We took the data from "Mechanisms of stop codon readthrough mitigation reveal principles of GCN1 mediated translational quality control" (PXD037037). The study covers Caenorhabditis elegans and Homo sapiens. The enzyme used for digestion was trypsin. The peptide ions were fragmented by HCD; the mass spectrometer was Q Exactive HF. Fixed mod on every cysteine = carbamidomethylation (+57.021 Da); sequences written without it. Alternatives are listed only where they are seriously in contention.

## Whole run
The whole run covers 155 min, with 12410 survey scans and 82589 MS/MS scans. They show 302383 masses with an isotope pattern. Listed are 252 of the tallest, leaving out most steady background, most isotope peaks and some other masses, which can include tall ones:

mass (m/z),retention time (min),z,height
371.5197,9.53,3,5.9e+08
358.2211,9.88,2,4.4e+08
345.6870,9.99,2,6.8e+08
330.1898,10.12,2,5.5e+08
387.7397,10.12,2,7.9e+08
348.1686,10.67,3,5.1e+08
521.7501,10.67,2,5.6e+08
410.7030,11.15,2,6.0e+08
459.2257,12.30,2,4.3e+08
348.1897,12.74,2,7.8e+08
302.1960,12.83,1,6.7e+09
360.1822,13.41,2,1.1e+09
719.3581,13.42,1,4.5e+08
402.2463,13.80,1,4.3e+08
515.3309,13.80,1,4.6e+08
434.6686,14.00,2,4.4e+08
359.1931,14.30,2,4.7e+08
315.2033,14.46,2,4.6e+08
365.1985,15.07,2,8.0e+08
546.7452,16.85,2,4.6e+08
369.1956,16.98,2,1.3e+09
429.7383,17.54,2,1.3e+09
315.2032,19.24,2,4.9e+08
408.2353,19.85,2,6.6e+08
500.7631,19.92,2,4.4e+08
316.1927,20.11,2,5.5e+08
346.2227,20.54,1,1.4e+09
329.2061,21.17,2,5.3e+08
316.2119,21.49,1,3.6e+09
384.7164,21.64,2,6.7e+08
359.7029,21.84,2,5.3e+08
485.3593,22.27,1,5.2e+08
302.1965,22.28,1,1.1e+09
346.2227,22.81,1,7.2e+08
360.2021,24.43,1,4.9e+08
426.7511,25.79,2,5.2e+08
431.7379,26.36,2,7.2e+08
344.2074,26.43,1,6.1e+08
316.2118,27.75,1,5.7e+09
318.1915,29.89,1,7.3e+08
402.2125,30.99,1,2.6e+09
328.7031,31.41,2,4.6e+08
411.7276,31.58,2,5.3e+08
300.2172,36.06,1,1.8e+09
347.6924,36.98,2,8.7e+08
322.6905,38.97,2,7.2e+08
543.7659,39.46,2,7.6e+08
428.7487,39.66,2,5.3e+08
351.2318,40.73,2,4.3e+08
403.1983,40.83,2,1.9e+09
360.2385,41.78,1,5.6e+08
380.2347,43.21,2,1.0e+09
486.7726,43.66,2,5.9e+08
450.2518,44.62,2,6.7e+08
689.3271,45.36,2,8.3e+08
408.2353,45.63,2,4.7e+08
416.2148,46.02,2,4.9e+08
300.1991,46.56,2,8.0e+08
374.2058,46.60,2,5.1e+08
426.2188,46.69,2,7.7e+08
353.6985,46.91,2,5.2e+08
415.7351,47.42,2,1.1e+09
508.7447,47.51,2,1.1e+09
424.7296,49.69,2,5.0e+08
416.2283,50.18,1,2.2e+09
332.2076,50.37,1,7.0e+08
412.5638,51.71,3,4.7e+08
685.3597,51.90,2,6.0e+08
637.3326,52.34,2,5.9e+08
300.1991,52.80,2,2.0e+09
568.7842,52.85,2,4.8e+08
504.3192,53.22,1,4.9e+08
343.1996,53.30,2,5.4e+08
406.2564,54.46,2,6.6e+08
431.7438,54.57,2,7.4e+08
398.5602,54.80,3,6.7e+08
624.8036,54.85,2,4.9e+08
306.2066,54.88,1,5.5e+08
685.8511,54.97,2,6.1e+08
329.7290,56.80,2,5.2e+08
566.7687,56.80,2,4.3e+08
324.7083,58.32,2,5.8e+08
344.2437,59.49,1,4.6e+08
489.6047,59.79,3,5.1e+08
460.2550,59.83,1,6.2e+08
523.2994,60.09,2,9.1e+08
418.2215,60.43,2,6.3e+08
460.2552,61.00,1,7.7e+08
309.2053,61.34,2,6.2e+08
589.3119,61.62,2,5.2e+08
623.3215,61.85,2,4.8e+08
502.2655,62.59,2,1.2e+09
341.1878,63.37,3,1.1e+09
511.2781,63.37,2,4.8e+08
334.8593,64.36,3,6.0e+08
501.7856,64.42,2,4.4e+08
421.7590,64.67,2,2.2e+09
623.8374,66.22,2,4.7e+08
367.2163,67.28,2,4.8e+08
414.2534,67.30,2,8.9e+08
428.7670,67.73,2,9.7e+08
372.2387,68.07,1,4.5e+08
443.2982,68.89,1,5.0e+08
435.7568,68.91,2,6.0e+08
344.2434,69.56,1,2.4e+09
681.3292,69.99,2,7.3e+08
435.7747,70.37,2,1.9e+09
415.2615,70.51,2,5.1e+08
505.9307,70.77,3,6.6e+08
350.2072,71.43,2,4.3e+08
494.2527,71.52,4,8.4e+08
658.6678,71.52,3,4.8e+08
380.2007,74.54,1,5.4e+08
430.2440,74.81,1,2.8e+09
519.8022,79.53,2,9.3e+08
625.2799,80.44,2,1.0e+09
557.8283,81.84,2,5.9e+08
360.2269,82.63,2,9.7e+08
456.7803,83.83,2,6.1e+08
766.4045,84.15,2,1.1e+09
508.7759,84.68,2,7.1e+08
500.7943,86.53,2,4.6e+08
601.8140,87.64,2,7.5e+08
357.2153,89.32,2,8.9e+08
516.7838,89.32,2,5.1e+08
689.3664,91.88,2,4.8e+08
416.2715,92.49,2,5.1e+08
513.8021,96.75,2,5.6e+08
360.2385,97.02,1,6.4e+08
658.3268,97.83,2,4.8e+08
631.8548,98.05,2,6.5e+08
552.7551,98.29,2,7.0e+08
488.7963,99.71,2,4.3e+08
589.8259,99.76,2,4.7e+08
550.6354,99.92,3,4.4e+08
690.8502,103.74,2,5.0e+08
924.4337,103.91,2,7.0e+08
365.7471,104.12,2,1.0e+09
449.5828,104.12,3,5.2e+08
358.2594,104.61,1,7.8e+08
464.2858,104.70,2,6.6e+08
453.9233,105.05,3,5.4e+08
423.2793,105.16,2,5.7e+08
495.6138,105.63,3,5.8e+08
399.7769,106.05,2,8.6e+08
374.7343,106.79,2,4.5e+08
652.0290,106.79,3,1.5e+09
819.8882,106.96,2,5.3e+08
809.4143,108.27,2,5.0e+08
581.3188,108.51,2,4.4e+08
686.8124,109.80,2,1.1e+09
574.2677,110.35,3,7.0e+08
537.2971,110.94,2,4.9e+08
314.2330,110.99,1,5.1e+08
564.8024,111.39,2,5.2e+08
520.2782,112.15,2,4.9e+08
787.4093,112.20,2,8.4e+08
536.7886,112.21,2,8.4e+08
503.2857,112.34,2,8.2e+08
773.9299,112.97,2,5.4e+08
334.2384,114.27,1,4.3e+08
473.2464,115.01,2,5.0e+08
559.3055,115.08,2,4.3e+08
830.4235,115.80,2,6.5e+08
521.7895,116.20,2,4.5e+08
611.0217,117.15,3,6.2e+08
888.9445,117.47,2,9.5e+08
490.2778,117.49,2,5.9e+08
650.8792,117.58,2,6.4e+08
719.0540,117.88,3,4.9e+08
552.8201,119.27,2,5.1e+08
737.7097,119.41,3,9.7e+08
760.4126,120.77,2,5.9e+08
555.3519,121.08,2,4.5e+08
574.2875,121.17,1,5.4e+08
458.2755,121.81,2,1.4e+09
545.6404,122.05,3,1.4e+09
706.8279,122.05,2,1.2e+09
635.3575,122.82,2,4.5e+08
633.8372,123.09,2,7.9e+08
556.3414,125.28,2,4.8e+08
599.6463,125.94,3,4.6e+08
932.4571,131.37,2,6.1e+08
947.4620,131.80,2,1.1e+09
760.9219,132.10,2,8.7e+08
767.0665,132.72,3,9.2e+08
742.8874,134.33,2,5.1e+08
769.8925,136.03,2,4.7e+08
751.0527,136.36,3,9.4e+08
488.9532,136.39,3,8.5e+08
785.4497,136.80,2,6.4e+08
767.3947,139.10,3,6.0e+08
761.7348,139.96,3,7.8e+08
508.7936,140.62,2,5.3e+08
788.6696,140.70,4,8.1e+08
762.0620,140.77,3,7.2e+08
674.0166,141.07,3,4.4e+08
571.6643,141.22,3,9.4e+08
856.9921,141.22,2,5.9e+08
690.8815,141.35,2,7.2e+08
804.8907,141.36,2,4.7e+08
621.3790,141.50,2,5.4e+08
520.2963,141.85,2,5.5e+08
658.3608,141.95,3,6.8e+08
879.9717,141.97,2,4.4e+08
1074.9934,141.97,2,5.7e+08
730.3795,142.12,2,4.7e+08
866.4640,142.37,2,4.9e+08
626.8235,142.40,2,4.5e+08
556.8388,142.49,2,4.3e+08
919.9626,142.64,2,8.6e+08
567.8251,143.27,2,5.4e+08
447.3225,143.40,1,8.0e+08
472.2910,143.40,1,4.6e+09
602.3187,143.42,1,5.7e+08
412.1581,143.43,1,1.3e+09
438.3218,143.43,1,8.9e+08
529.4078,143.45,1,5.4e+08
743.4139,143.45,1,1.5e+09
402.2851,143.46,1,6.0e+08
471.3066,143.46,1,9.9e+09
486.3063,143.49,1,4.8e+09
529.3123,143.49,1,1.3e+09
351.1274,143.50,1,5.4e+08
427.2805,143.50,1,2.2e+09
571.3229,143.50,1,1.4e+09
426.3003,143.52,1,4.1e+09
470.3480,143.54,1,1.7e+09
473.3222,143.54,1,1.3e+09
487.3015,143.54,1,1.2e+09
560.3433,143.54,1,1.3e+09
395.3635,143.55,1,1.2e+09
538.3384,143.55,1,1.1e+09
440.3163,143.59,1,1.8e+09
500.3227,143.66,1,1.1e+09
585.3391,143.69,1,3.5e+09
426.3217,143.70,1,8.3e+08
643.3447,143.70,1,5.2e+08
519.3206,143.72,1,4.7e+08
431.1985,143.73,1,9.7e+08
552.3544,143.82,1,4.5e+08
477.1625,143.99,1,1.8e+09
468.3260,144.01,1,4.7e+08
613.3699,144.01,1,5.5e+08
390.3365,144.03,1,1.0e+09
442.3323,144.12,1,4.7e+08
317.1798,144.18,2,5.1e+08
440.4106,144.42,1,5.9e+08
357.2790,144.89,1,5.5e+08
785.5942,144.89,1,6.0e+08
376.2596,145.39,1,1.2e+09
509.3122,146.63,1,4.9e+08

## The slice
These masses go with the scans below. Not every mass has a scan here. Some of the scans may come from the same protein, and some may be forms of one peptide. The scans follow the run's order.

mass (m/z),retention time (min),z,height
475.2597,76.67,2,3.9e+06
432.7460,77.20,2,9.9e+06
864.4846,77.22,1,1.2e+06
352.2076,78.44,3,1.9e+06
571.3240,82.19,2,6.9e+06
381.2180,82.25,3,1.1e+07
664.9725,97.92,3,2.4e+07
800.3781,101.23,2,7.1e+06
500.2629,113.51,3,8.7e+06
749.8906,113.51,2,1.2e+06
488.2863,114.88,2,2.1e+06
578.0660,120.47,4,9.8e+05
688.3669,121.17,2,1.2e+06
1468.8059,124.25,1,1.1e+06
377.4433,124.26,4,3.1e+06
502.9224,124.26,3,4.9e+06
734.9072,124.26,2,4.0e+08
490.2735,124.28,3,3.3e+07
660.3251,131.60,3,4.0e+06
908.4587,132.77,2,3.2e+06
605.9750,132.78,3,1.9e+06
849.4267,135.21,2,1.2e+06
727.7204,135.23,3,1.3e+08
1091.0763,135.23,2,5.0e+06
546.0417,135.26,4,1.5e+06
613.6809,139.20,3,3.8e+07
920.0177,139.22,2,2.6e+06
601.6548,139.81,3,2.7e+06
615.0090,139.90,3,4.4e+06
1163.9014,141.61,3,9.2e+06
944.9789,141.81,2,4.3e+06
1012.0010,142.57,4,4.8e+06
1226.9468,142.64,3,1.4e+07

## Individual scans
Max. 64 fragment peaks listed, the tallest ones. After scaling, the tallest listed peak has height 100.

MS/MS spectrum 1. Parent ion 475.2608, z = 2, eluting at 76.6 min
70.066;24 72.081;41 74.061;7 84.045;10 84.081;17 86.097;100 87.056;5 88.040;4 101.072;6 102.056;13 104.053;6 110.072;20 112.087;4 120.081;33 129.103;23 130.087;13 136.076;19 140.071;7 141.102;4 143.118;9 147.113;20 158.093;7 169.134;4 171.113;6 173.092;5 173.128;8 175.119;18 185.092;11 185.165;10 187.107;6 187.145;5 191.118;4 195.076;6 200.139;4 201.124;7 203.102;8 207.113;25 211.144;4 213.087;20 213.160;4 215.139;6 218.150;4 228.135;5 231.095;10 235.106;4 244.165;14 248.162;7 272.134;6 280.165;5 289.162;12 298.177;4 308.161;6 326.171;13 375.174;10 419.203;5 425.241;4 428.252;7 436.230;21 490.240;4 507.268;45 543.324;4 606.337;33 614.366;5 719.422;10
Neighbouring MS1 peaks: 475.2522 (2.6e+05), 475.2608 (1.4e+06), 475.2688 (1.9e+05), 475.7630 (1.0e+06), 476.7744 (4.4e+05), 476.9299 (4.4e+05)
Candidates, best first:
1. ETIVAFGGR, probability 0.99
Protein: Thioredoxin domain-containing protein (CELE_ZK973.11, Q9N4L6)
Fragment annotation: imm. V 72.081, imm. T 74.061, imm. E-H2O 84.045, imm. L/I 86.097, a(1) 102.056, imm. R-NH3 112.087, imm. F 120.081, VA-CO internal 143.118, y(1)-NH3 158.093, VA internal 171.113, y(1) 175.119, IV-CO internal 185.165, TI-CO internal 187.145, a(2) 203.102, b(2)-H2O 213.087, IV internal 213.160, TI internal 215.139, b(2) 231.095, y(3)-NH3 272.134, y(3) 289.162, b(3)-H2O 326.171, y(4)-NH3 419.203, b(4)-H2O 425.241, y(4) 436.230, y(5)-NH3 490.240, y(5) 507.268, y(6) 606.337, y(7) 719.422

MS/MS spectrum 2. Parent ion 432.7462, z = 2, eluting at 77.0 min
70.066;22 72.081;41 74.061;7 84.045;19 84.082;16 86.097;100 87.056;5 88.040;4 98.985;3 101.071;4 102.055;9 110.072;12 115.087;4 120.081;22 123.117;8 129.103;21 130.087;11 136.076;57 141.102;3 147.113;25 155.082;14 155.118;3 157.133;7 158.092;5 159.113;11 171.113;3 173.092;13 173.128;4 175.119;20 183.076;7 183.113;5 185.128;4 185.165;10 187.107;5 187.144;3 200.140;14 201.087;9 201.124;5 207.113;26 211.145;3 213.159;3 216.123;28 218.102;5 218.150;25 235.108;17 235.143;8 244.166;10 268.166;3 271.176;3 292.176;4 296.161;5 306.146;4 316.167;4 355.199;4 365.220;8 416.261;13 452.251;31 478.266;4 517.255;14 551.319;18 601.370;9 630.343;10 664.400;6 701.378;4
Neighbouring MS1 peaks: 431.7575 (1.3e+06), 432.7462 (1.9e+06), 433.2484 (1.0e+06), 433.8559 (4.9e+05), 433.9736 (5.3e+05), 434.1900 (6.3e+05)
Candidates, best first:
1. EALVSFAK, probability 0.99
Protein: Thioredoxin domain-containing protein (CELE_ZK973.11, Q9N4L6)
Fragment annotation: imm. V 72.081, imm. E-H2O 84.045, imm. K-NH3 84.082, imm. L/I 86.097, a(1) 102.055, imm. F 120.081, y(1)-H2O 129.103, y(1)-NH3 130.087, y(1) 147.113, AL-CO internal 157.133, VS-CO internal 159.113, a(2) 173.092, b(2)-H2O 183.076, AL internal 185.128, LV-CO internal 185.165, VS internal 187.107, y(2)-H2O 200.140, b(2) 201.087, y(2)-NH3 201.124, SF-CO internal 207.113, LV internal 213.159, y(2) 218.150, SF internal 235.108, b(3)-H2O 296.161, SFA internal 306.146, y(3) 365.220, y(4) 452.251, y(5) 551.319, y(6) 664.400

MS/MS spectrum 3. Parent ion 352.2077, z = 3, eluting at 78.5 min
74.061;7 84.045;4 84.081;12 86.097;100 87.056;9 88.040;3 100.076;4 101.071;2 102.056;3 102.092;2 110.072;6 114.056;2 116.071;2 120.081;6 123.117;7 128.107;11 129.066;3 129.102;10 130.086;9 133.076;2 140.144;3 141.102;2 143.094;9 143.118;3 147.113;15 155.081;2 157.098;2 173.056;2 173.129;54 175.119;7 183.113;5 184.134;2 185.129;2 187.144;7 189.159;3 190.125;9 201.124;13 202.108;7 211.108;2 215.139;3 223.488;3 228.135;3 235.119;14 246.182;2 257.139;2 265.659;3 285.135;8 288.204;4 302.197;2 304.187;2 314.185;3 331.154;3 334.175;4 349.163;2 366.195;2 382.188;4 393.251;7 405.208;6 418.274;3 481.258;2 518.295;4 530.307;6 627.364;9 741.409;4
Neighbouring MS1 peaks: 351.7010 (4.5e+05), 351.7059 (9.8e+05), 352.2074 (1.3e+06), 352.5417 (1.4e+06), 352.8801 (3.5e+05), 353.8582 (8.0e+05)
Candidates, best first:
1. ISLNPHFVK, probability 0.99
Protein: Glyceraldehyde-3-phosphate dehydrogenase 2 (gpd-2, P17329) (or a close relative)
Fragment annotation: y(1)^2 74.061, imm. K-NH3 84.081, imm. L/I 86.097, imm. N 87.056, imm. H 110.072, imm. F 120.081, y(1)-H2O 129.102, y(1)-NH3 130.086, y(1) 147.113, a(2) 173.129, b(2)-H2O 183.113, b(2) 201.124, LN internal 228.135, PH internal 235.119, y(2) 246.182, HF-CO internal 257.139, y(4)^2 265.659, HF internal 285.135, y(5)^2 314.185, NPH internal 349.163, PHF internal 382.188, y(3) 393.251, PHFV internal 481.258, y(4) 530.307, y(5) 627.364, y(6) 741.409

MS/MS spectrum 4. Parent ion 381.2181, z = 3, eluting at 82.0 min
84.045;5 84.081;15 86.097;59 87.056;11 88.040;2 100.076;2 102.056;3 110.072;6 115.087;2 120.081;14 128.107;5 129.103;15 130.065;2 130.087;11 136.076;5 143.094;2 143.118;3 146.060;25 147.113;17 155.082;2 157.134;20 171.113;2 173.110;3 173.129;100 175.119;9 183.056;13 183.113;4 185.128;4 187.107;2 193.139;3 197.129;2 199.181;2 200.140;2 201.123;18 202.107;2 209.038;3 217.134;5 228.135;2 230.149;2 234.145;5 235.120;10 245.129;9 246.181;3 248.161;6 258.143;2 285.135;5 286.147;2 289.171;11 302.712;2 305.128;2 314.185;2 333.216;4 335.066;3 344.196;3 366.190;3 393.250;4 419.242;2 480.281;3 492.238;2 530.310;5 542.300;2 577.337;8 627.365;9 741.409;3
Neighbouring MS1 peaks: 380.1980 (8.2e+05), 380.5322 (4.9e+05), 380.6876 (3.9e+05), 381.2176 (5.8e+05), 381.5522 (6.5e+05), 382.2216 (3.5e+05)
Against scan 3, the neutral mass is about 87.03 Da heavier. Shared peaks include that scan's y(1), y(2), y(3), y(4), y(5), y(5)^2 and y(6).
Candidates, best first:
1. SISLNPHFVK, probability 0.99
Protein: Glyceraldehyde-3-phosphate dehydrogenase 2 (gpd-2, P17329) (or a close relative)
Fragment annotation: imm. K-NH3 84.081, imm. L/I 86.097, imm. N 87.056, imm. H 110.072, imm. F 120.081, y(1)-H2O 129.103, y(1)-NH3 130.087, y(1) 147.113, a(2) 173.129, b(2)-H2O 183.113, y(3)^2 197.129, LN-CO internal 200.140, b(2) 201.123, LN internal 228.135, PH internal 235.120, y(2) 246.181, HF internal 285.135, y(5)^2 314.185, y(3) 393.250, y(4) 530.310, y(5) 627.365, y(6) 741.409

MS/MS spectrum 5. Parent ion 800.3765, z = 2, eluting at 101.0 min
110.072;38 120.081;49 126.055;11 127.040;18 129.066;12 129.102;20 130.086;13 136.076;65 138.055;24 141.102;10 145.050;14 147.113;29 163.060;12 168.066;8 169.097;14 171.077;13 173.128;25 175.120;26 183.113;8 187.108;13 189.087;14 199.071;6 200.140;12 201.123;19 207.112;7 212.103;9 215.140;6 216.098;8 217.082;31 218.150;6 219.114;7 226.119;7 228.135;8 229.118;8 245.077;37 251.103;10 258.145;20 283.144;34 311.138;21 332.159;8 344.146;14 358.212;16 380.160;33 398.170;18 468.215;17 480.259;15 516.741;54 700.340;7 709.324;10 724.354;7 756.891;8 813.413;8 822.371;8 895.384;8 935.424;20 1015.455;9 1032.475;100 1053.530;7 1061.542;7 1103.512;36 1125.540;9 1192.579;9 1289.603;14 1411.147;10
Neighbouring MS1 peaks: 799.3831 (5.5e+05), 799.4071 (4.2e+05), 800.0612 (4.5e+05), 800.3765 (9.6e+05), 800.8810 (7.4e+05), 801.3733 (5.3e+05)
Candidates, best first:
1. FYSVAPPENDASFR, probability 0.99
Protein: Thioredoxin domain-containing protein (CELE_ZK973.11, Q9N4L6)
Fragment annotation: imm. F 120.081, imm. Y 136.076, AP-CO internal 141.102, AP internal 169.097, y(1) 175.120, SV internal 187.108, YS internal 251.103, SVA internal 258.145, a(2) 283.144, b(2) 311.138, b(3)-H2O 380.160, b(3) 398.170, y(8)^2 468.215, y(4) 480.259, y(9)^2 516.741, y(6) 709.324, y(8) 935.424, y(9)-NH3 1015.455, y(9) 1032.475, y(10) 1103.512, y(12) 1289.603

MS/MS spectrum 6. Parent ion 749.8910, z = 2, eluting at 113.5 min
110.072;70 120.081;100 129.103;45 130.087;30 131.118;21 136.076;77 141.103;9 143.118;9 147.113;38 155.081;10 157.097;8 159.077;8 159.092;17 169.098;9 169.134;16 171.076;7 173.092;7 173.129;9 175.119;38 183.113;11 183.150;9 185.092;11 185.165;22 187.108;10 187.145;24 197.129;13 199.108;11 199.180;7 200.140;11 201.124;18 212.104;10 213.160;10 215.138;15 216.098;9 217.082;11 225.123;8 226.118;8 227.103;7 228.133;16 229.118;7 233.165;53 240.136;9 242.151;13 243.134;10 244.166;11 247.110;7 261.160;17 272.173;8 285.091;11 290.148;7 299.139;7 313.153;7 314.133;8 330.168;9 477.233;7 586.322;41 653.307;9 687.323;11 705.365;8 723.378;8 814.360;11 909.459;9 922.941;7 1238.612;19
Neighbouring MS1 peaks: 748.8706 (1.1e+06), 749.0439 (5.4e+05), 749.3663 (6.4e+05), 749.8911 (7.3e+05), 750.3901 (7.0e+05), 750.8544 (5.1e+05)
Candidates, best first:
1. FISEIWHPNIDK, probability 0.99
Protein: Probable ubiquitin-conjugating enzyme E2 7 (ubc-7, P34477)
Fragment annotation: imm. H 110.072, imm. F 120.081, y(1)-H2O 129.103, y(1)-NH3 130.087, y(1) 147.113, imm. W 159.092, a(2) 233.165, b(2) 261.160, ISE internal 330.168, b(4) 477.233, y(5) 586.322, y(6)-H2O 705.365, y(6) 723.378, y(7) 909.459, y(10) 1238.612

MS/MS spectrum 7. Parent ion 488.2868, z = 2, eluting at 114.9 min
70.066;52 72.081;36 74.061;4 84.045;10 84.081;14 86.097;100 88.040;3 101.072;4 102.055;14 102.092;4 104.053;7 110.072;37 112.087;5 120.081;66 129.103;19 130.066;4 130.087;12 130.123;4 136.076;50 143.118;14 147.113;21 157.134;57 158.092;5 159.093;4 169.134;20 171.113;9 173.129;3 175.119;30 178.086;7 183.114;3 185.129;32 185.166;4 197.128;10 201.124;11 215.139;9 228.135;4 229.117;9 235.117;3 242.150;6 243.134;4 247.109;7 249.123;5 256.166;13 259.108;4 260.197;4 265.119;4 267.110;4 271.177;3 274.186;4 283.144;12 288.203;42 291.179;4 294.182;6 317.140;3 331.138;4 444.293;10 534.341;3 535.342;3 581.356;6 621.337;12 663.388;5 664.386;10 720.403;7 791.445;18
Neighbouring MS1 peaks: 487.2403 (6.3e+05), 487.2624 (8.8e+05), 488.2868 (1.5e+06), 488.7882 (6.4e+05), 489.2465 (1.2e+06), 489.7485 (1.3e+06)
Candidates, best first:
1. AIAVAFDIR, probability 0.99
Protein: Protein kinase domain-containing protein (hpo-11, G5ED17)
Fragment annotation: imm. V 72.081, imm. L/I 86.097, imm. D 88.040, imm. R-NH3 112.087, imm. F 120.081, AV-CO internal 143.118, a(2) 157.134, y(1)-NH3 158.092, AV internal 171.113, y(1) 175.119, b(2) 185.129, DI-CO internal 201.124, DI internal 229.117, AVA internal 242.150, b(3) 256.166, y(2)-NH3 271.177, y(2) 288.203, y(5) 621.337, y(6) 720.403, y(7) 791.445

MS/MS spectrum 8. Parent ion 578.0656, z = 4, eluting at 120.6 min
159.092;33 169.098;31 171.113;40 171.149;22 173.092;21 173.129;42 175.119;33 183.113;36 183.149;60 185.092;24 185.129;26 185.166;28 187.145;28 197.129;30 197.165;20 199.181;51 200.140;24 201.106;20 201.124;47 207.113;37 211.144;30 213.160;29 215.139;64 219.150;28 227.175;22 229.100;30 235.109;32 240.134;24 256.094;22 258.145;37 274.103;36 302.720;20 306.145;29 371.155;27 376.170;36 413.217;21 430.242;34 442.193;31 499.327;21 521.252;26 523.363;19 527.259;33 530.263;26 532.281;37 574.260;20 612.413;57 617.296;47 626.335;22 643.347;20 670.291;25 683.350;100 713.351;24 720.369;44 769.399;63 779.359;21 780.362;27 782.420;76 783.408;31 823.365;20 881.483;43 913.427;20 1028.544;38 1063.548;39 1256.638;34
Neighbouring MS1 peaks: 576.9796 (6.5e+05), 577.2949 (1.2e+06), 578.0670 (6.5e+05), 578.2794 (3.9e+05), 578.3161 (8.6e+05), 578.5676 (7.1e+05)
Candidates, best first:
1. KVIISAPSADAPMFVVGVNHEK, probability 0.90
Protein: Glyceraldehyde-3-phosphate dehydrogenase 2 (gpd-2, P17329) (or a close relative)
Fragment annotation: y(3)^2 207.113, b(2)-NH3 211.144, SAD-H2O internal 256.094, y(2)-H2O 258.145, SAD internal 274.103, PSAD internal 371.155, PMF internal 376.170, y(3) 413.217, PSADA internal 442.193, b(5)-H2O 523.363, y(4) 527.259, b(6) 612.413, y(5) 626.335, y(6) 683.350, y(13)-NH3^2 713.351, y(7) 782.420, y(8) 881.483, y(9) 1028.544, y(11) 1256.638

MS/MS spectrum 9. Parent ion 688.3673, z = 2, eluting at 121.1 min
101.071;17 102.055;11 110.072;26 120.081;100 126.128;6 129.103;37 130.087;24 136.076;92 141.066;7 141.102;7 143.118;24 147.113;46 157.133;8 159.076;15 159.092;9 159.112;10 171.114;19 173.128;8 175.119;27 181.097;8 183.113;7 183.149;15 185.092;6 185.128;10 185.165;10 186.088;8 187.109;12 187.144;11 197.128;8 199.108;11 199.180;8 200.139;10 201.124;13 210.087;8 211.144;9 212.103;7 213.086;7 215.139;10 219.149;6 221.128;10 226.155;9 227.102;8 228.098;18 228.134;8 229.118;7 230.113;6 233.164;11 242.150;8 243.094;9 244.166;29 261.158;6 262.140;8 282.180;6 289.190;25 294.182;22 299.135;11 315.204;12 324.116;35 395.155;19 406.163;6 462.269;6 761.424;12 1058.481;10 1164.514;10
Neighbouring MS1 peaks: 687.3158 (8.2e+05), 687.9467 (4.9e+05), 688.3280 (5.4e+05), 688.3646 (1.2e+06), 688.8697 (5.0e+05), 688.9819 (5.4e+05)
Candidates, best first:
1. ASSAANIDALFAPK, probability 0.90
Protein: Rab-GAP TBC domain-containing protein (tbc-17, Q9U2D8)
Fragment annotation: imm. F 120.081, y(1)-H2O 129.103, y(1)-NH3 130.087, b(2)-H2O 141.066, y(1) 147.113, b(2) 159.076, SAA-H2O internal 212.103, y(2)-H2O 226.155, b(3)-H2O 228.098, SAA internal 230.113, y(2) 244.166, b(4)-H2O 299.135, y(3) 315.204, y(4) 462.269, y(7) 761.424

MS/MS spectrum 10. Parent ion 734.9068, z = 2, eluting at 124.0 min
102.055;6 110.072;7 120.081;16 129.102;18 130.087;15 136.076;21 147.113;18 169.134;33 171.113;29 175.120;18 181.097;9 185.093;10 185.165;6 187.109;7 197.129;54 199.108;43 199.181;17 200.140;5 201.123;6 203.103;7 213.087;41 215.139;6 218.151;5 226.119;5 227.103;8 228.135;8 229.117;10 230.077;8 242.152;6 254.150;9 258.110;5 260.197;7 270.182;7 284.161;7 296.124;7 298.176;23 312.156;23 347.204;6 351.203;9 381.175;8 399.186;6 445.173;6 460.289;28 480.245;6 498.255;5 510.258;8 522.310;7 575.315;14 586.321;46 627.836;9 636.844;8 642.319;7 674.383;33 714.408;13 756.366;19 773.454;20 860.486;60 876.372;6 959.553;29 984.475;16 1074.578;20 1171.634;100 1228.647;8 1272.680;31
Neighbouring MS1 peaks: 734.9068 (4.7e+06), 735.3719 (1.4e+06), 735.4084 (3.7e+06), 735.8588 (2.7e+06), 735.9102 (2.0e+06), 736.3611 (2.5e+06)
Candidates, best first:
1. VPTPDVSVVDLTAR, probability 0.99
Protein: Glyceraldehyde-3-phosphate dehydrogenase 2 (gpd-2, P17329) (or a close relative)
Fragment annotation: a(2) 169.134, PT-CO internal 171.113, y(1) 175.120, PT-H2O internal 181.097, PD-CO internal 185.093, VS internal 187.109, b(2) 197.129, PT internal 199.108, DL-CO internal 201.123, PD internal 213.087, LT internal 215.139, DL internal 229.117, a(3) 270.182, b(3) 298.176, PDV internal 312.156, y(3) 347.204, PDVS internal 399.186, y(4) 460.289, PDVSV internal 498.255, b(5) 510.258, y(5) 575.315, y(11)^2 586.321, y(12)-H2O^2 627.836, y(12)^2 636.844, y(6) 674.383, y(7) 773.454, y(8) 860.486, y(9) 959.553, y(10) 1074.578, y(11) 1171.634, y(12) 1272.680

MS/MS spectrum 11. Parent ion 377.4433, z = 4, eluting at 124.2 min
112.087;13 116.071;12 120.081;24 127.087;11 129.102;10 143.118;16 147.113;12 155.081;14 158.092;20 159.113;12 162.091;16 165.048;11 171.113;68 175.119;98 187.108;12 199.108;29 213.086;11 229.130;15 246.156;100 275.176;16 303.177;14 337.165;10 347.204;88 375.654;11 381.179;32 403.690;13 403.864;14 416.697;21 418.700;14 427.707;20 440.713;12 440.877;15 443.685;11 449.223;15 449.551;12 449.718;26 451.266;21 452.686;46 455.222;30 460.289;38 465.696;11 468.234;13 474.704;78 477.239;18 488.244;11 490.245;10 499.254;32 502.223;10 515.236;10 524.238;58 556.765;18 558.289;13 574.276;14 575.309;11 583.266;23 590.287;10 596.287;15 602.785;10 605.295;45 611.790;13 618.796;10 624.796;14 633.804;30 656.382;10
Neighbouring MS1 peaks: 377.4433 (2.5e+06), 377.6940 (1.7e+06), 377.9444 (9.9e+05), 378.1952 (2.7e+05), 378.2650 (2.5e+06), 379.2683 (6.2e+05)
Against scan 10, the neutral mass is about 37.95 Da heavier. Recurring here: scan 10's y(1), y(3) and y(4). Shifted by that mass, divided by the ion's charge: that scan's y(11)^2 to 605.295.
Candidates, best first:
1. VPTPDVSVVDLTAR plus a calcium ion in place of two protons (+37.947 Da), site not determined, probability 0.90
Protein: Glyceraldehyde-3-phosphate dehydrogenase 2 (gpd-2, P17329) (or a close relative)
Fragment annotation: imm. R-NH3 112.087, y(1)-NH3 158.092, y(1) 175.119, y(2)-NH3 229.130, y(2) 246.156, y(3) 347.204, y(8)-H2O^2 440.713, y(8)^2 449.718, y(4) 460.289, y(9)-H2O^2 490.245, y(9)^2 499.254, y(10)^2 556.765, y(11)-H2O^2 596.287, y(11)^2 605.295

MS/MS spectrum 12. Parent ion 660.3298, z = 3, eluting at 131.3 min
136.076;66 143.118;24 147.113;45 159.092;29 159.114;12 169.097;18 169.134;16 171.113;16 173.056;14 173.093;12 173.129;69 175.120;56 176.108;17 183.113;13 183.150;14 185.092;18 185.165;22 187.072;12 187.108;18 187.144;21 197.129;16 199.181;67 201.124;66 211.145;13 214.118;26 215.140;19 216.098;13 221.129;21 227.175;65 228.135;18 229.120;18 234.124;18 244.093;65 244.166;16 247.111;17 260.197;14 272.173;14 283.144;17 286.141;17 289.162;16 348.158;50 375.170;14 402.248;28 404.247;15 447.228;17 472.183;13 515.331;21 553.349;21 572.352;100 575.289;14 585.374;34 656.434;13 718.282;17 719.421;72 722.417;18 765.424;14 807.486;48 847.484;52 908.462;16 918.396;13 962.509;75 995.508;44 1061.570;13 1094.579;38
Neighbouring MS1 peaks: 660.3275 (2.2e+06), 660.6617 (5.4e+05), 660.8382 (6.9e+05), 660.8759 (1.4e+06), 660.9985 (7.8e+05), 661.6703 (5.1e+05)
Candidates, best first:
1. TVM(ox)VQNNDVDGAFGLLNR, probability 0.99
Protein: Mitochondrial Ribosomal Protein, Small (mrps-21, Q9GYI2)
Fragment annotation: a(2) 173.129, y(1) 175.120, b(2)-H2O 183.113, b(2) 201.124, DGA internal 244.093, y(2) 289.162, b(3) 348.158, M(ox)VQ internal 375.170, y(3) 402.248, b(4) 447.228, y(4) 515.331, y(5) 572.352, b(5) 575.289, y(6) 719.421, y(8) 847.484, b(8) 918.396, y(9) 962.509, y(10) 1061.570

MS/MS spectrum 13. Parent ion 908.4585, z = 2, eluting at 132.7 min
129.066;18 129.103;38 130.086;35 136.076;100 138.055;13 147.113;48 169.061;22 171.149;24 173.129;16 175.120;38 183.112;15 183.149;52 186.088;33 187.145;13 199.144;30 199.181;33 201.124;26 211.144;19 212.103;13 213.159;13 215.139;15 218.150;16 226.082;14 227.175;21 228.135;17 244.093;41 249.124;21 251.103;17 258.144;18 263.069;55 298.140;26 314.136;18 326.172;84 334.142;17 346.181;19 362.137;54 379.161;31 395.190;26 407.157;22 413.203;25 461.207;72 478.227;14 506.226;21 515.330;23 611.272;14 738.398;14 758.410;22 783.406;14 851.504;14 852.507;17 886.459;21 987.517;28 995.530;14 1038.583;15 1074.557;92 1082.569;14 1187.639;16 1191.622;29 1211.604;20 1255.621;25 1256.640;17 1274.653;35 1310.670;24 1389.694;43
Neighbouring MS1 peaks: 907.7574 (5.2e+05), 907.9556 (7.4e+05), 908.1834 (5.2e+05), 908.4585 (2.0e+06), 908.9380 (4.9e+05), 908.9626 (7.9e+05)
Candidates, best first:
1. GADYVVESTGVFTTIEK, probability 0.99
Protein: Glyceraldehyde-3-phosphate dehydrogenase 2 (gpd-2, P17329) (or a close relative)
Fragment annotation: b(2) 129.066, y(1)-H2O 129.103, y(1)-NH3 130.086, imm. Y 136.076, y(1) 147.113, b(3)-H2O 226.082, b(3) 244.093, y(2)-H2O 258.144, a(4) 379.161, b(4) 407.157, a(5) 478.227, b(5) 506.226, y(6) 738.398, y(9) 995.530, y(10) 1082.569, y(11) 1211.604, y(12) 1310.670

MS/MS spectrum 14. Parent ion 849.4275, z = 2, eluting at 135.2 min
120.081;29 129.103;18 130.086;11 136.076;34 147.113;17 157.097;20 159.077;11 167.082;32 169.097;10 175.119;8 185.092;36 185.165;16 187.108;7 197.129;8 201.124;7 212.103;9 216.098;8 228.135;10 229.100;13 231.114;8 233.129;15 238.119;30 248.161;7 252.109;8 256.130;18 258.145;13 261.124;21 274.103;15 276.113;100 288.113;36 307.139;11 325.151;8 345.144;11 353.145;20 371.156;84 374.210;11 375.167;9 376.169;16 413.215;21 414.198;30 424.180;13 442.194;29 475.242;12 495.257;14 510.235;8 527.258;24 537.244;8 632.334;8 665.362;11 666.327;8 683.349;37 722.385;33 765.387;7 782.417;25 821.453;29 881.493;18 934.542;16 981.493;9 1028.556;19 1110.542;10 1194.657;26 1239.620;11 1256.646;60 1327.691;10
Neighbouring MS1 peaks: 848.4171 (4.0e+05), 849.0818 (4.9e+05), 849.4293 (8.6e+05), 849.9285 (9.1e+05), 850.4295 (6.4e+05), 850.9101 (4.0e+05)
Against scan 8, this peptide measures about 611.39 Da lighter. Shared peaks include scan 8's y(3), y(4), y(6), y(7), y(8), y(9) and y(11).
Candidates, best first:
1. PSADAPMFVVGVNHEK, probability 0.90
Protein: Glyceraldehyde-3-phosphate dehydrogenase 2 (gpd-2, P17329) (or a close relative)
Fragment annotation: imm. F 120.081, y(1)-H2O 129.103, y(1)-NH3 130.086, y(1) 147.113, a(2) 157.097, SA internal 159.077, b(2)-H2O 167.082, AP internal 169.097, b(2) 185.092, a(3) 228.135, PM internal 229.100, b(3)-H2O 238.119, NH internal 252.109, b(3) 256.130, y(2)-H2O 258.145, SAD internal 274.103, SADA internal 345.144, b(4)-H2O 353.145, b(4) 371.156, PMF internal 376.169, y(3) 413.215, a(5) 414.198, b(5)-H2O 424.180, b(5) 442.194, y(4)-NH3 510.235, y(4) 527.258, y(6)-NH3 666.327, y(6) 683.349, y(7)-NH3 765.387, y(7) 782.417, y(8) 881.493, y(9) 1028.556, y(11)-NH3 1239.620, y(11) 1256.646, y(12) 1327.691

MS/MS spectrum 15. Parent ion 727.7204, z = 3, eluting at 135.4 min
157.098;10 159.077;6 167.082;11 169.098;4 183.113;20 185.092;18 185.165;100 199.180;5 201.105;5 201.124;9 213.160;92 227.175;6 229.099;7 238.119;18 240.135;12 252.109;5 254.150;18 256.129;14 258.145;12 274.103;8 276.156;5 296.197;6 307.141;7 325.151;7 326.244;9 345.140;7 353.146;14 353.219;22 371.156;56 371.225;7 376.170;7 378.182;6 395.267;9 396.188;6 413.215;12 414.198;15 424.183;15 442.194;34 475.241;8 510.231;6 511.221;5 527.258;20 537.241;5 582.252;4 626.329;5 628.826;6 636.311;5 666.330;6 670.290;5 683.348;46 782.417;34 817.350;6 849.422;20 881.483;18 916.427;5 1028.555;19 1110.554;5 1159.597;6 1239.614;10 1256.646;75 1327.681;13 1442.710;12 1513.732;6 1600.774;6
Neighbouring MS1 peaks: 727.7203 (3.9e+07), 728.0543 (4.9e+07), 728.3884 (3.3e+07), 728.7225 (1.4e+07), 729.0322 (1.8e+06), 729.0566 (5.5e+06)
Compared with scan 8, this peptide measures about 128.09 Da lighter. Shared peaks include that scan's y(3), y(4), y(5), y(6), y(7), y(8), y(9) and y(11).
Candidates, best first:
1. VIISAPSADAPMFVVGVNHEK, probability 0.99
Protein: Glyceraldehyde-3-phosphate dehydrogenase 2 (gpd-2, P17329) (or a close relative)
Fragment annotation: VG internal 157.098, SA internal 159.077, PS-H2O internal 167.082, AP internal 169.098, IS-H2O internal 183.113, PS internal 185.092, a(2) 185.165, II-CO internal 199.180, PM-CO internal 201.105, IS internal 201.124, b(2) 213.160, II internal 227.175, PM internal 229.099, SAP-H2O internal 238.119, NH internal 252.109, SAP internal 256.129, y(2)-H2O 258.145, SAD internal 274.103, y(2) 276.156, b(3) 326.244, SADA internal 345.140, PSAD internal 371.156, PMF internal 376.170, MFV internal 378.182, b(4)-H2O 395.267, y(3)-NH3 396.188, y(3) 413.215, PSADA internal 442.194, PMFV internal 475.241, y(4)-NH3 510.231, y(4) 527.258, y(5) 626.329, y(11)^2 628.826, y(6) 683.348, y(7) 782.417, y(16)^2 849.422, y(8) 881.483, y(9) 1028.555, y(10) 1159.597, y(11)-NH3 1239.614, y(11) 1256.646, y(12) 1327.681, y(13) 1442.710, y(15) 1600.774

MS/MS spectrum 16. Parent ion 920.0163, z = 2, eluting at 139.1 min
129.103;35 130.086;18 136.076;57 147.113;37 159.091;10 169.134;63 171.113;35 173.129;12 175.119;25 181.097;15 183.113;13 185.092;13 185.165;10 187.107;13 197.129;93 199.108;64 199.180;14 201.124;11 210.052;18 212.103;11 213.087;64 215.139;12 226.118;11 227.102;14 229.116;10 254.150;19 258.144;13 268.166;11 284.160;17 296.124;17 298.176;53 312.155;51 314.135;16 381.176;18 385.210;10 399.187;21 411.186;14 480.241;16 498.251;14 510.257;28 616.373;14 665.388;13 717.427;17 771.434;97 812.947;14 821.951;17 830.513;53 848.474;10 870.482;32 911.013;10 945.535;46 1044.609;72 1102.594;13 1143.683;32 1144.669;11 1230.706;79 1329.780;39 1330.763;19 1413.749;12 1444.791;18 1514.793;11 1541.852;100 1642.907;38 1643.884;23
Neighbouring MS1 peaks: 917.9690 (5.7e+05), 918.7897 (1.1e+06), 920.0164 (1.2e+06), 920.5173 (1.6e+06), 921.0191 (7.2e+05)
Compared with scan 10, the neutral mass is about 370.22 Da heavier. Recurring here: that scan's b(2), b(3) and b(5). Shifted by that mass: that scan's y(3) to 717.427 (y(6) here), y(4) to 830.513 (y(7) here), y(5) to 945.535 (y(8) here), y(6) to 1044.609 (y(9) here), y(7) to 1143.683 (y(10) here).
Candidates, best first:
1. VPTPDVSVVDLTARLEK, probability 0.99
Protein: Glyceraldehyde-3-phosphate dehydrogenase 2 (gpd-2, P17329) (or a close relative)
Fragment annotation: y(1)-H2O 129.103, y(1)-NH3 130.086, y(1) 147.113, a(2) 169.134, PT-CO internal 171.113, PT-H2O internal 181.097, PD-CO internal 185.092, VS internal 187.107, b(2) 197.129, PT internal 199.108, PD internal 213.087, LT internal 215.139, y(2)-H2O 258.144, TPD-H2O internal 296.124, b(3) 298.176, PDV internal 312.155, TPD internal 314.135, PDVS internal 399.187, PTPD internal 411.186, b(5) 510.257, y(5) 616.373, y(12)^2 665.388, y(6) 717.427, y(14)^2 771.434, y(15)-H2O^2 812.947, y(15)^2 821.951, y(7) 830.513, y(16)^2 870.482, precursor-H2O^2 911.013, y(8) 945.535, y(9) 1044.609, y(10) 1143.683, y(11) 1230.706, y(12) 1329.780, y(13) 1444.791, y(14) 1541.852, y(15) 1642.907

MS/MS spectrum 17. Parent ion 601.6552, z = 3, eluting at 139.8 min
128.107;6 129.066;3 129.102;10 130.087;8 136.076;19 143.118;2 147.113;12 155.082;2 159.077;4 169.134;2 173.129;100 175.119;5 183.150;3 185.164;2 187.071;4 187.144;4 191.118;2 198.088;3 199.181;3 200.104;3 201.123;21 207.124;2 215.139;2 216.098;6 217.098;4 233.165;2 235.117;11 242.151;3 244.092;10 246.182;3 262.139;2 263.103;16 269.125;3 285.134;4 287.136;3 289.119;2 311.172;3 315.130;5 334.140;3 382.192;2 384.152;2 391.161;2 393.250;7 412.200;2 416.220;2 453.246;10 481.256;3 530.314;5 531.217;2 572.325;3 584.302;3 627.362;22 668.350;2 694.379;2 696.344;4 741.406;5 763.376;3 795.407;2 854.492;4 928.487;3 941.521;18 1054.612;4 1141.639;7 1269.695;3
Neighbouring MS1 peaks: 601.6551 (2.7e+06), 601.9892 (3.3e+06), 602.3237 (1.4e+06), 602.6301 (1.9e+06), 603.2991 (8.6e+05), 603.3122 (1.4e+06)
Against scan 4, the neutral mass is about 661.31 Da heavier. Recurring here: scan 4's b(2), y(1), y(2), y(3), y(4), y(5) and y(6).
Candidates, best first:
1. SIFDAGASISLNPHFVK, probability 0.99
Protein: Glyceraldehyde-3-phosphate dehydrogenase 2 (gpd-2, P17329) (or a close relative)
Fragment annotation: AG internal 129.066, y(1)-H2O 129.102, y(1)-NH3 130.087, y(1) 147.113, AS internal 159.077, a(2) 173.129, DA internal 187.071, GAS-H2O internal 198.088, AGA internal 200.104, b(2) 201.123, PH-CO internal 207.124, GAS internal 216.098, PH internal 235.117, DAG internal 244.092, y(2) 246.182, FD internal 263.103, HF internal 285.134, AGAS internal 287.136, DAGA internal 315.130, FDA internal 334.140, FDAG internal 391.161, y(3) 393.250, PHFV internal 481.256, y(4) 530.314, y(5) 627.362, y(6) 741.406, y(7) 854.492, y(8) 941.521, y(9) 1054.612, y(10) 1141.639, y(12) 1269.695

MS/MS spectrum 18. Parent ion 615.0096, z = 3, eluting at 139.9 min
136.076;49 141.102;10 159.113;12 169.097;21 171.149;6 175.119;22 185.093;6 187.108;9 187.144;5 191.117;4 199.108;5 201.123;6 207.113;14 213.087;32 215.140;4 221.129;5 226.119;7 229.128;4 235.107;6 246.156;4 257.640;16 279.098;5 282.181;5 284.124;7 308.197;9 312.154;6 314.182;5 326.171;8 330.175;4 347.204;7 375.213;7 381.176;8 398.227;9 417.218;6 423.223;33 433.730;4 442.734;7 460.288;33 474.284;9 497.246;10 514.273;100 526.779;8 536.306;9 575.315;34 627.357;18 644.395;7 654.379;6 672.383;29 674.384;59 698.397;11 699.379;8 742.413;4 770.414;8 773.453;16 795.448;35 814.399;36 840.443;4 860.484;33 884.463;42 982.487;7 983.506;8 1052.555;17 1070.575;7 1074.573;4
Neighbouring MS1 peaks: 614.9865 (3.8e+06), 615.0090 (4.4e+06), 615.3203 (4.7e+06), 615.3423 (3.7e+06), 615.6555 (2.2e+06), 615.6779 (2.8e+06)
Against scan 10, this peptide measures about 374.21 Da heavier. The peaks in common include that scan's y(1), y(3), y(4), y(5), y(6), y(7), y(8) and y(10). Moved by the same mass: scan 10's b(3) to 672.383 (b(6) here), b(5) to 884.463 (b(8) here).
Candidates, best first:
1. AFRVPTPDVSVVDLTAR, probability 0.99
Protein: Glyceraldehyde-3-phosphate dehydrogenase 2 (gpd-2, P17329) (or a close relative)
Fragment annotation: y(1) 175.119, a(2) 191.117, y(2)-NH3 229.128, y(2) 246.156, PDV internal 312.154, y(3)-NH3 330.175, y(3) 347.204, b(3) 375.213, b(8)-H2O^2 433.730, b(8)^2 442.734, y(4) 460.288, b(4) 474.284, b(10)-H2O^2 526.779, y(5) 575.315, b(6)-H2O 654.379, b(6) 672.383, y(6) 674.384, y(7) 773.453, y(8) 860.484, b(8) 884.463, b(10)-H2O 1052.555, y(10) 1074.573

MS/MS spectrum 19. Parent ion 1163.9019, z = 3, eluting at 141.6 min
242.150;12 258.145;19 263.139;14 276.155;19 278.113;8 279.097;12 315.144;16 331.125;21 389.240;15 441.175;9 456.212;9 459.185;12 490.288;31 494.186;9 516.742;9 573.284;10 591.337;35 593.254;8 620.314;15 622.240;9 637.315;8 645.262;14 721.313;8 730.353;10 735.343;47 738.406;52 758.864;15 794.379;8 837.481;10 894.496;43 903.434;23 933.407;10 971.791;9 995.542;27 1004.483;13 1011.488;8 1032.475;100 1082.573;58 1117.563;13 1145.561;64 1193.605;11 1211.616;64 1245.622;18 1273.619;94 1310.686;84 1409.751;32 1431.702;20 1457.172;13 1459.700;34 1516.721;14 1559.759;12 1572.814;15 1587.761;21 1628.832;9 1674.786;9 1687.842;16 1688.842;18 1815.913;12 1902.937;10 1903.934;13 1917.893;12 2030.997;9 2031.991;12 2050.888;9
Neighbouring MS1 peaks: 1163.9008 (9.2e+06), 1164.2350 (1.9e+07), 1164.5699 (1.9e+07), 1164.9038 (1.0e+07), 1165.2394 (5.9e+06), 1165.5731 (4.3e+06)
Relative to scan 13, the neutral mass is about 1673.78 Da heavier. The peaks in common include scan 13's y(6), y(9), y(10), y(11) and y(12).
Candidates, best first:
1. VYNSRDPAEIQWGASGADYVVESTGVFTTIEK, probability 0.99
Protein: Glyceraldehyde-3-phosphate dehydrogenase 2 (gpd-2, P17329) (or a close relative)
Fragment annotation: IQ internal 242.150, y(2)-H2O 258.145, b(2) 263.139, y(2) 276.155, YN internal 278.113, DY internal 279.097, QW internal 315.144, SGAD internal 331.125, y(3) 389.240, y(4) 490.288, b(9)^2 516.742, b(10)^2 573.284, y(5) 591.337, b(5) 620.314, b(11)^2 637.315, b(12)^2 730.353, b(6) 735.343, y(6) 738.406, b(13)^2 758.864, b(14)^2 794.379, y(7) 837.481, y(8) 894.496, b(8) 903.434, y(9) 995.542, a(9) 1004.483, b(9) 1032.475, y(10) 1082.573, a(10) 1117.563, b(10) 1145.561, y(11)-H2O 1193.605, y(11) 1211.616, a(11) 1245.622, b(11) 1273.619, y(12) 1310.686, y(13) 1409.751, a(12) 1431.702, b(12) 1459.700, b(13) 1516.721, a(14) 1559.759, y(14) 1572.814, b(14) 1587.761, b(15) 1674.786, y(15) 1687.842, y(15) iso1 1688.842, y(17) 1815.913, y(18) 1902.937, y(18) iso1 1903.934, y(20) 2030.997, y(20) iso1 2031.991

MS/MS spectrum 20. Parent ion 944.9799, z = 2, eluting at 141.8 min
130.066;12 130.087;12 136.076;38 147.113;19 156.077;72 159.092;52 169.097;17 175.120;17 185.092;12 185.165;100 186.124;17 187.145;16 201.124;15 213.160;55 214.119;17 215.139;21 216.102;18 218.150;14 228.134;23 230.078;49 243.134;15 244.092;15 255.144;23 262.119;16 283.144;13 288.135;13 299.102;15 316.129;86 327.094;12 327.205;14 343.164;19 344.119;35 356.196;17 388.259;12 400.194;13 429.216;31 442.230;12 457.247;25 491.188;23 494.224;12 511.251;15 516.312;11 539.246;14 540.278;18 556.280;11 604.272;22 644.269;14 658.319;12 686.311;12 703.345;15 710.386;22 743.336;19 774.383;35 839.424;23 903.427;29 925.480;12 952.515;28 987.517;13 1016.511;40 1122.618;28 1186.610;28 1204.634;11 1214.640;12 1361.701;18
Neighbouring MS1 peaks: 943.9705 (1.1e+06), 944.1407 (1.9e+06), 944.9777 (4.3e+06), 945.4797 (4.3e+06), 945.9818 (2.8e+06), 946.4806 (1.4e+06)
Candidates, best first:
1. VINDNFGIIEGLM(ox)TTVH, probability 0.99
Protein: Glyceraldehyde-3-phosphate dehydrogenase 2 (gpd-2, P17329) (or a close relative)
Fragment annotation: y(1) 156.077, a(2) 185.165, b(2) 213.160, y(2) 255.144, b(3) 327.205, IND internal 343.164, NDN internal 344.119, y(3) 356.196, b(4) 442.230, y(4) 457.247, NDNF internal 491.188, b(5)-NH3 539.246, y(5)-CH4SO 540.278, b(5) 556.280, y(5) 604.272, b(6)-NH3 686.311, b(6) 703.345, y(7)-CH4SO 710.386, b(7)-NH3 743.336, y(7) 774.383, y(8)-CH4SO 839.424, y(8) 903.427, y(9)-CH4SO 952.515, y(9) 1016.511, y(11)-CH4SO 1122.618, y(11) 1186.610

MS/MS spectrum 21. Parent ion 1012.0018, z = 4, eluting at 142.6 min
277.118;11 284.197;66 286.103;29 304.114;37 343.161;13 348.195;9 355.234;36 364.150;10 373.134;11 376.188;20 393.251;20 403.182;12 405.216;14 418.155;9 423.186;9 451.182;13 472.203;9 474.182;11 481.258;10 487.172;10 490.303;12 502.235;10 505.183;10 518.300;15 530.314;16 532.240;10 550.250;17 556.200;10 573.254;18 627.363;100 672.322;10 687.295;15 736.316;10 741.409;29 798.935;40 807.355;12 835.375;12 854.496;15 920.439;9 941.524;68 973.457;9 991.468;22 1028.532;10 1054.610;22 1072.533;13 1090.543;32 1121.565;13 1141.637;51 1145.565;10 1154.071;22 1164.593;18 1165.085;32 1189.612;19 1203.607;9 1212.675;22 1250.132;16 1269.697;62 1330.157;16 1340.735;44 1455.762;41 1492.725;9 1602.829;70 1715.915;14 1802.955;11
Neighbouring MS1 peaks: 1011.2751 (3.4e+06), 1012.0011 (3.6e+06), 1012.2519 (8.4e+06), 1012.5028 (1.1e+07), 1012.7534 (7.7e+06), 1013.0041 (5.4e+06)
Relative to scan 17, this peptide measures about 2242.03 Da heavier. Recurring here: scan 17's y(4), y(5), y(6), y(7), y(8), y(9), y(10) and y(12).
Candidates, best first:
1. GILAYTEDQVVSTDFVSDTNSSIFDAGASISLNPHFVK, probability 0.99
Protein: Glyceraldehyde-3-phosphate dehydrogenase 2 (gpd-2, P17329) (or a close relative)
Fragment annotation: b(3) 284.197, STD-H2O internal 286.103, STD internal 304.114, DQV internal 343.161, LAY internal 348.195, b(4) 355.234, TDF internal 364.150, EDQ internal 373.134, IFD internal 376.188, y(3) 393.251, VSTD internal 403.182, SDTN internal 418.155, STDF internal 451.182, EDQV internal 472.203, TEDQ internal 474.182, PHFV internal 481.258, a(5) 490.303, b(5) 518.300, y(4) 530.314, y(5) 627.363, y(6) 741.409, y(7) 854.496, y(8) 941.524, b(9)-H2O 973.457, b(9) 991.468, y(9) 1054.610, b(10)-H2O 1072.533, b(10) 1090.543, y(10) 1141.637, y(22)-NH3^2 1145.565, y(22)^2 1154.071, b(11) 1189.612, y(23)^2 1203.607, y(11) 1212.675, y(12) 1269.697, y(13) 1340.735, y(14) 1455.762, b(14) 1492.725, y(15) 1602.829, y(16) 1715.915, y(17) 1802.955

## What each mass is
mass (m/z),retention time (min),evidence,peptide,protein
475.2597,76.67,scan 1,ETIVAFGGR,Thioredoxin domain-containing protein (Q9N4L6)
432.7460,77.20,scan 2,EALVSFAK,Thioredoxin domain-containing protein (Q9N4L6)
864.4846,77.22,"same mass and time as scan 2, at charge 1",EALVSFAK,Thioredoxin domain-containing protein (Q9N4L6)
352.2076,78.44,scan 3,ISLNPHFVK,gpd-2 (or a close relative)
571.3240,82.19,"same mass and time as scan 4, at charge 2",SISLNPHFVK,gpd-2 (or a close relative)
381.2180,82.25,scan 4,SISLNPHFVK,gpd-2 (or a close relative)
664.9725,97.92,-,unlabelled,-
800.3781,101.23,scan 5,FYSVAPPENDASFR,Thioredoxin domain-containing protein (Q9N4L6)
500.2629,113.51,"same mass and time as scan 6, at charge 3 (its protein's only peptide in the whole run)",FISEIWHPNIDK,ubc-7 (rests on one peptide)
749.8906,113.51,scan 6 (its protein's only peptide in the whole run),FISEIWHPNIDK,ubc-7 (rests on one peptide)
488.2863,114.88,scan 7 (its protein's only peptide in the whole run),AIAVAFDIR,hpo-11 (rests on one peptide)
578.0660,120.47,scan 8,KVIISAPSADAPMFVVGVNHEK,gpd-2 (or a close relative)
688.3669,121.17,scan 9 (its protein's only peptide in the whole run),ASSAANIDALFAPK,tbc-17 (rests on one peptide)
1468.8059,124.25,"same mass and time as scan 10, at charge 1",VPTPDVSVVDLTAR,gpd-2 (or a close relative)
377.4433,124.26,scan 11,"VPTPDVSVVDLTAR and a calcium ion in place of two protons (+37.947 Da), position not fixed by the fragments",gpd-2 (or a close relative)
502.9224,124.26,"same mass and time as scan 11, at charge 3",VPTPDVSVVDLTAR with a calcium ion in place of two protons (+37.947 Da); the site is not settled,gpd-2 (or a close relative)
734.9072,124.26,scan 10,VPTPDVSVVDLTAR,gpd-2 (or a close relative)
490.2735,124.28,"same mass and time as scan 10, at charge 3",VPTPDVSVVDLTAR,gpd-2 (or a close relative)
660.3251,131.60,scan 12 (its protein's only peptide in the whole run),TVM(ox)VQNNDVDGAFGLLNR,mrps-21 (rests on one peptide)
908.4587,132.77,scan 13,GADYVVESTGVFTTIEK,gpd-2 (or a close relative)
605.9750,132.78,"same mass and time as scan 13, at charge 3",GADYVVESTGVFTTIEK,gpd-2 (or a close relative)
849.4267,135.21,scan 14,PSADAPMFVVGVNHEK,gpd-2 (or a close relative)
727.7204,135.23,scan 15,VIISAPSADAPMFVVGVNHEK,gpd-2 (or a close relative)
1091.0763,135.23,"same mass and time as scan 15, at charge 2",VIISAPSADAPMFVVGVNHEK,gpd-2 (or a close relative)
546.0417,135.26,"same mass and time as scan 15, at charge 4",VIISAPSADAPMFVVGVNHEK,gpd-2 (or a close relative)
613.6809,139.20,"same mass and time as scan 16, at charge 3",VPTPDVSVVDLTARLEK,gpd-2 (or a close relative)
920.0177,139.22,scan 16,VPTPDVSVVDLTARLEK,gpd-2 (or a close relative)
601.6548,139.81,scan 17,SIFDAGASISLNPHFVK,gpd-2 (or a close relative)
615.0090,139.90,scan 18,AFRVPTPDVSVVDLTAR,gpd-2 (or a close relative)
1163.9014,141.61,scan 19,VYNSRDPAEIQWGASGADYVVESTGVFTTIEK,gpd-2 (or a close relative)
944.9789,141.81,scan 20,VINDNFGIIEGLM(ox)TTVH,gpd-2 (or a close relative)
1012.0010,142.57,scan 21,GILAYTEDQVVSTDFVSDTNSSIFDAGASISLNPHFVK,gpd-2 (or a close relative)
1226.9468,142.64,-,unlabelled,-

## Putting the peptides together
- Scans 1, 2 and 5: 3 peptides of Thioredoxin domain-containing protein (CELE_ZK973.11, Q9N4L6). These scans cover residues 122-129, 184-197 and 352-360 of its 447 residues.
- Scans 3, 4, 8, 10, 11, 13, 14, 15, 16, 17, 18, 19, 20 and 21: 13 peptides of Glyceraldehyde-3-phosphate dehydrogenase 2 (gpd-2, P17329). These scans cover residues 81-112, 123-144, 169-185, 238-257 and 278-315 of its 341 residues. Each could also come from a close relative.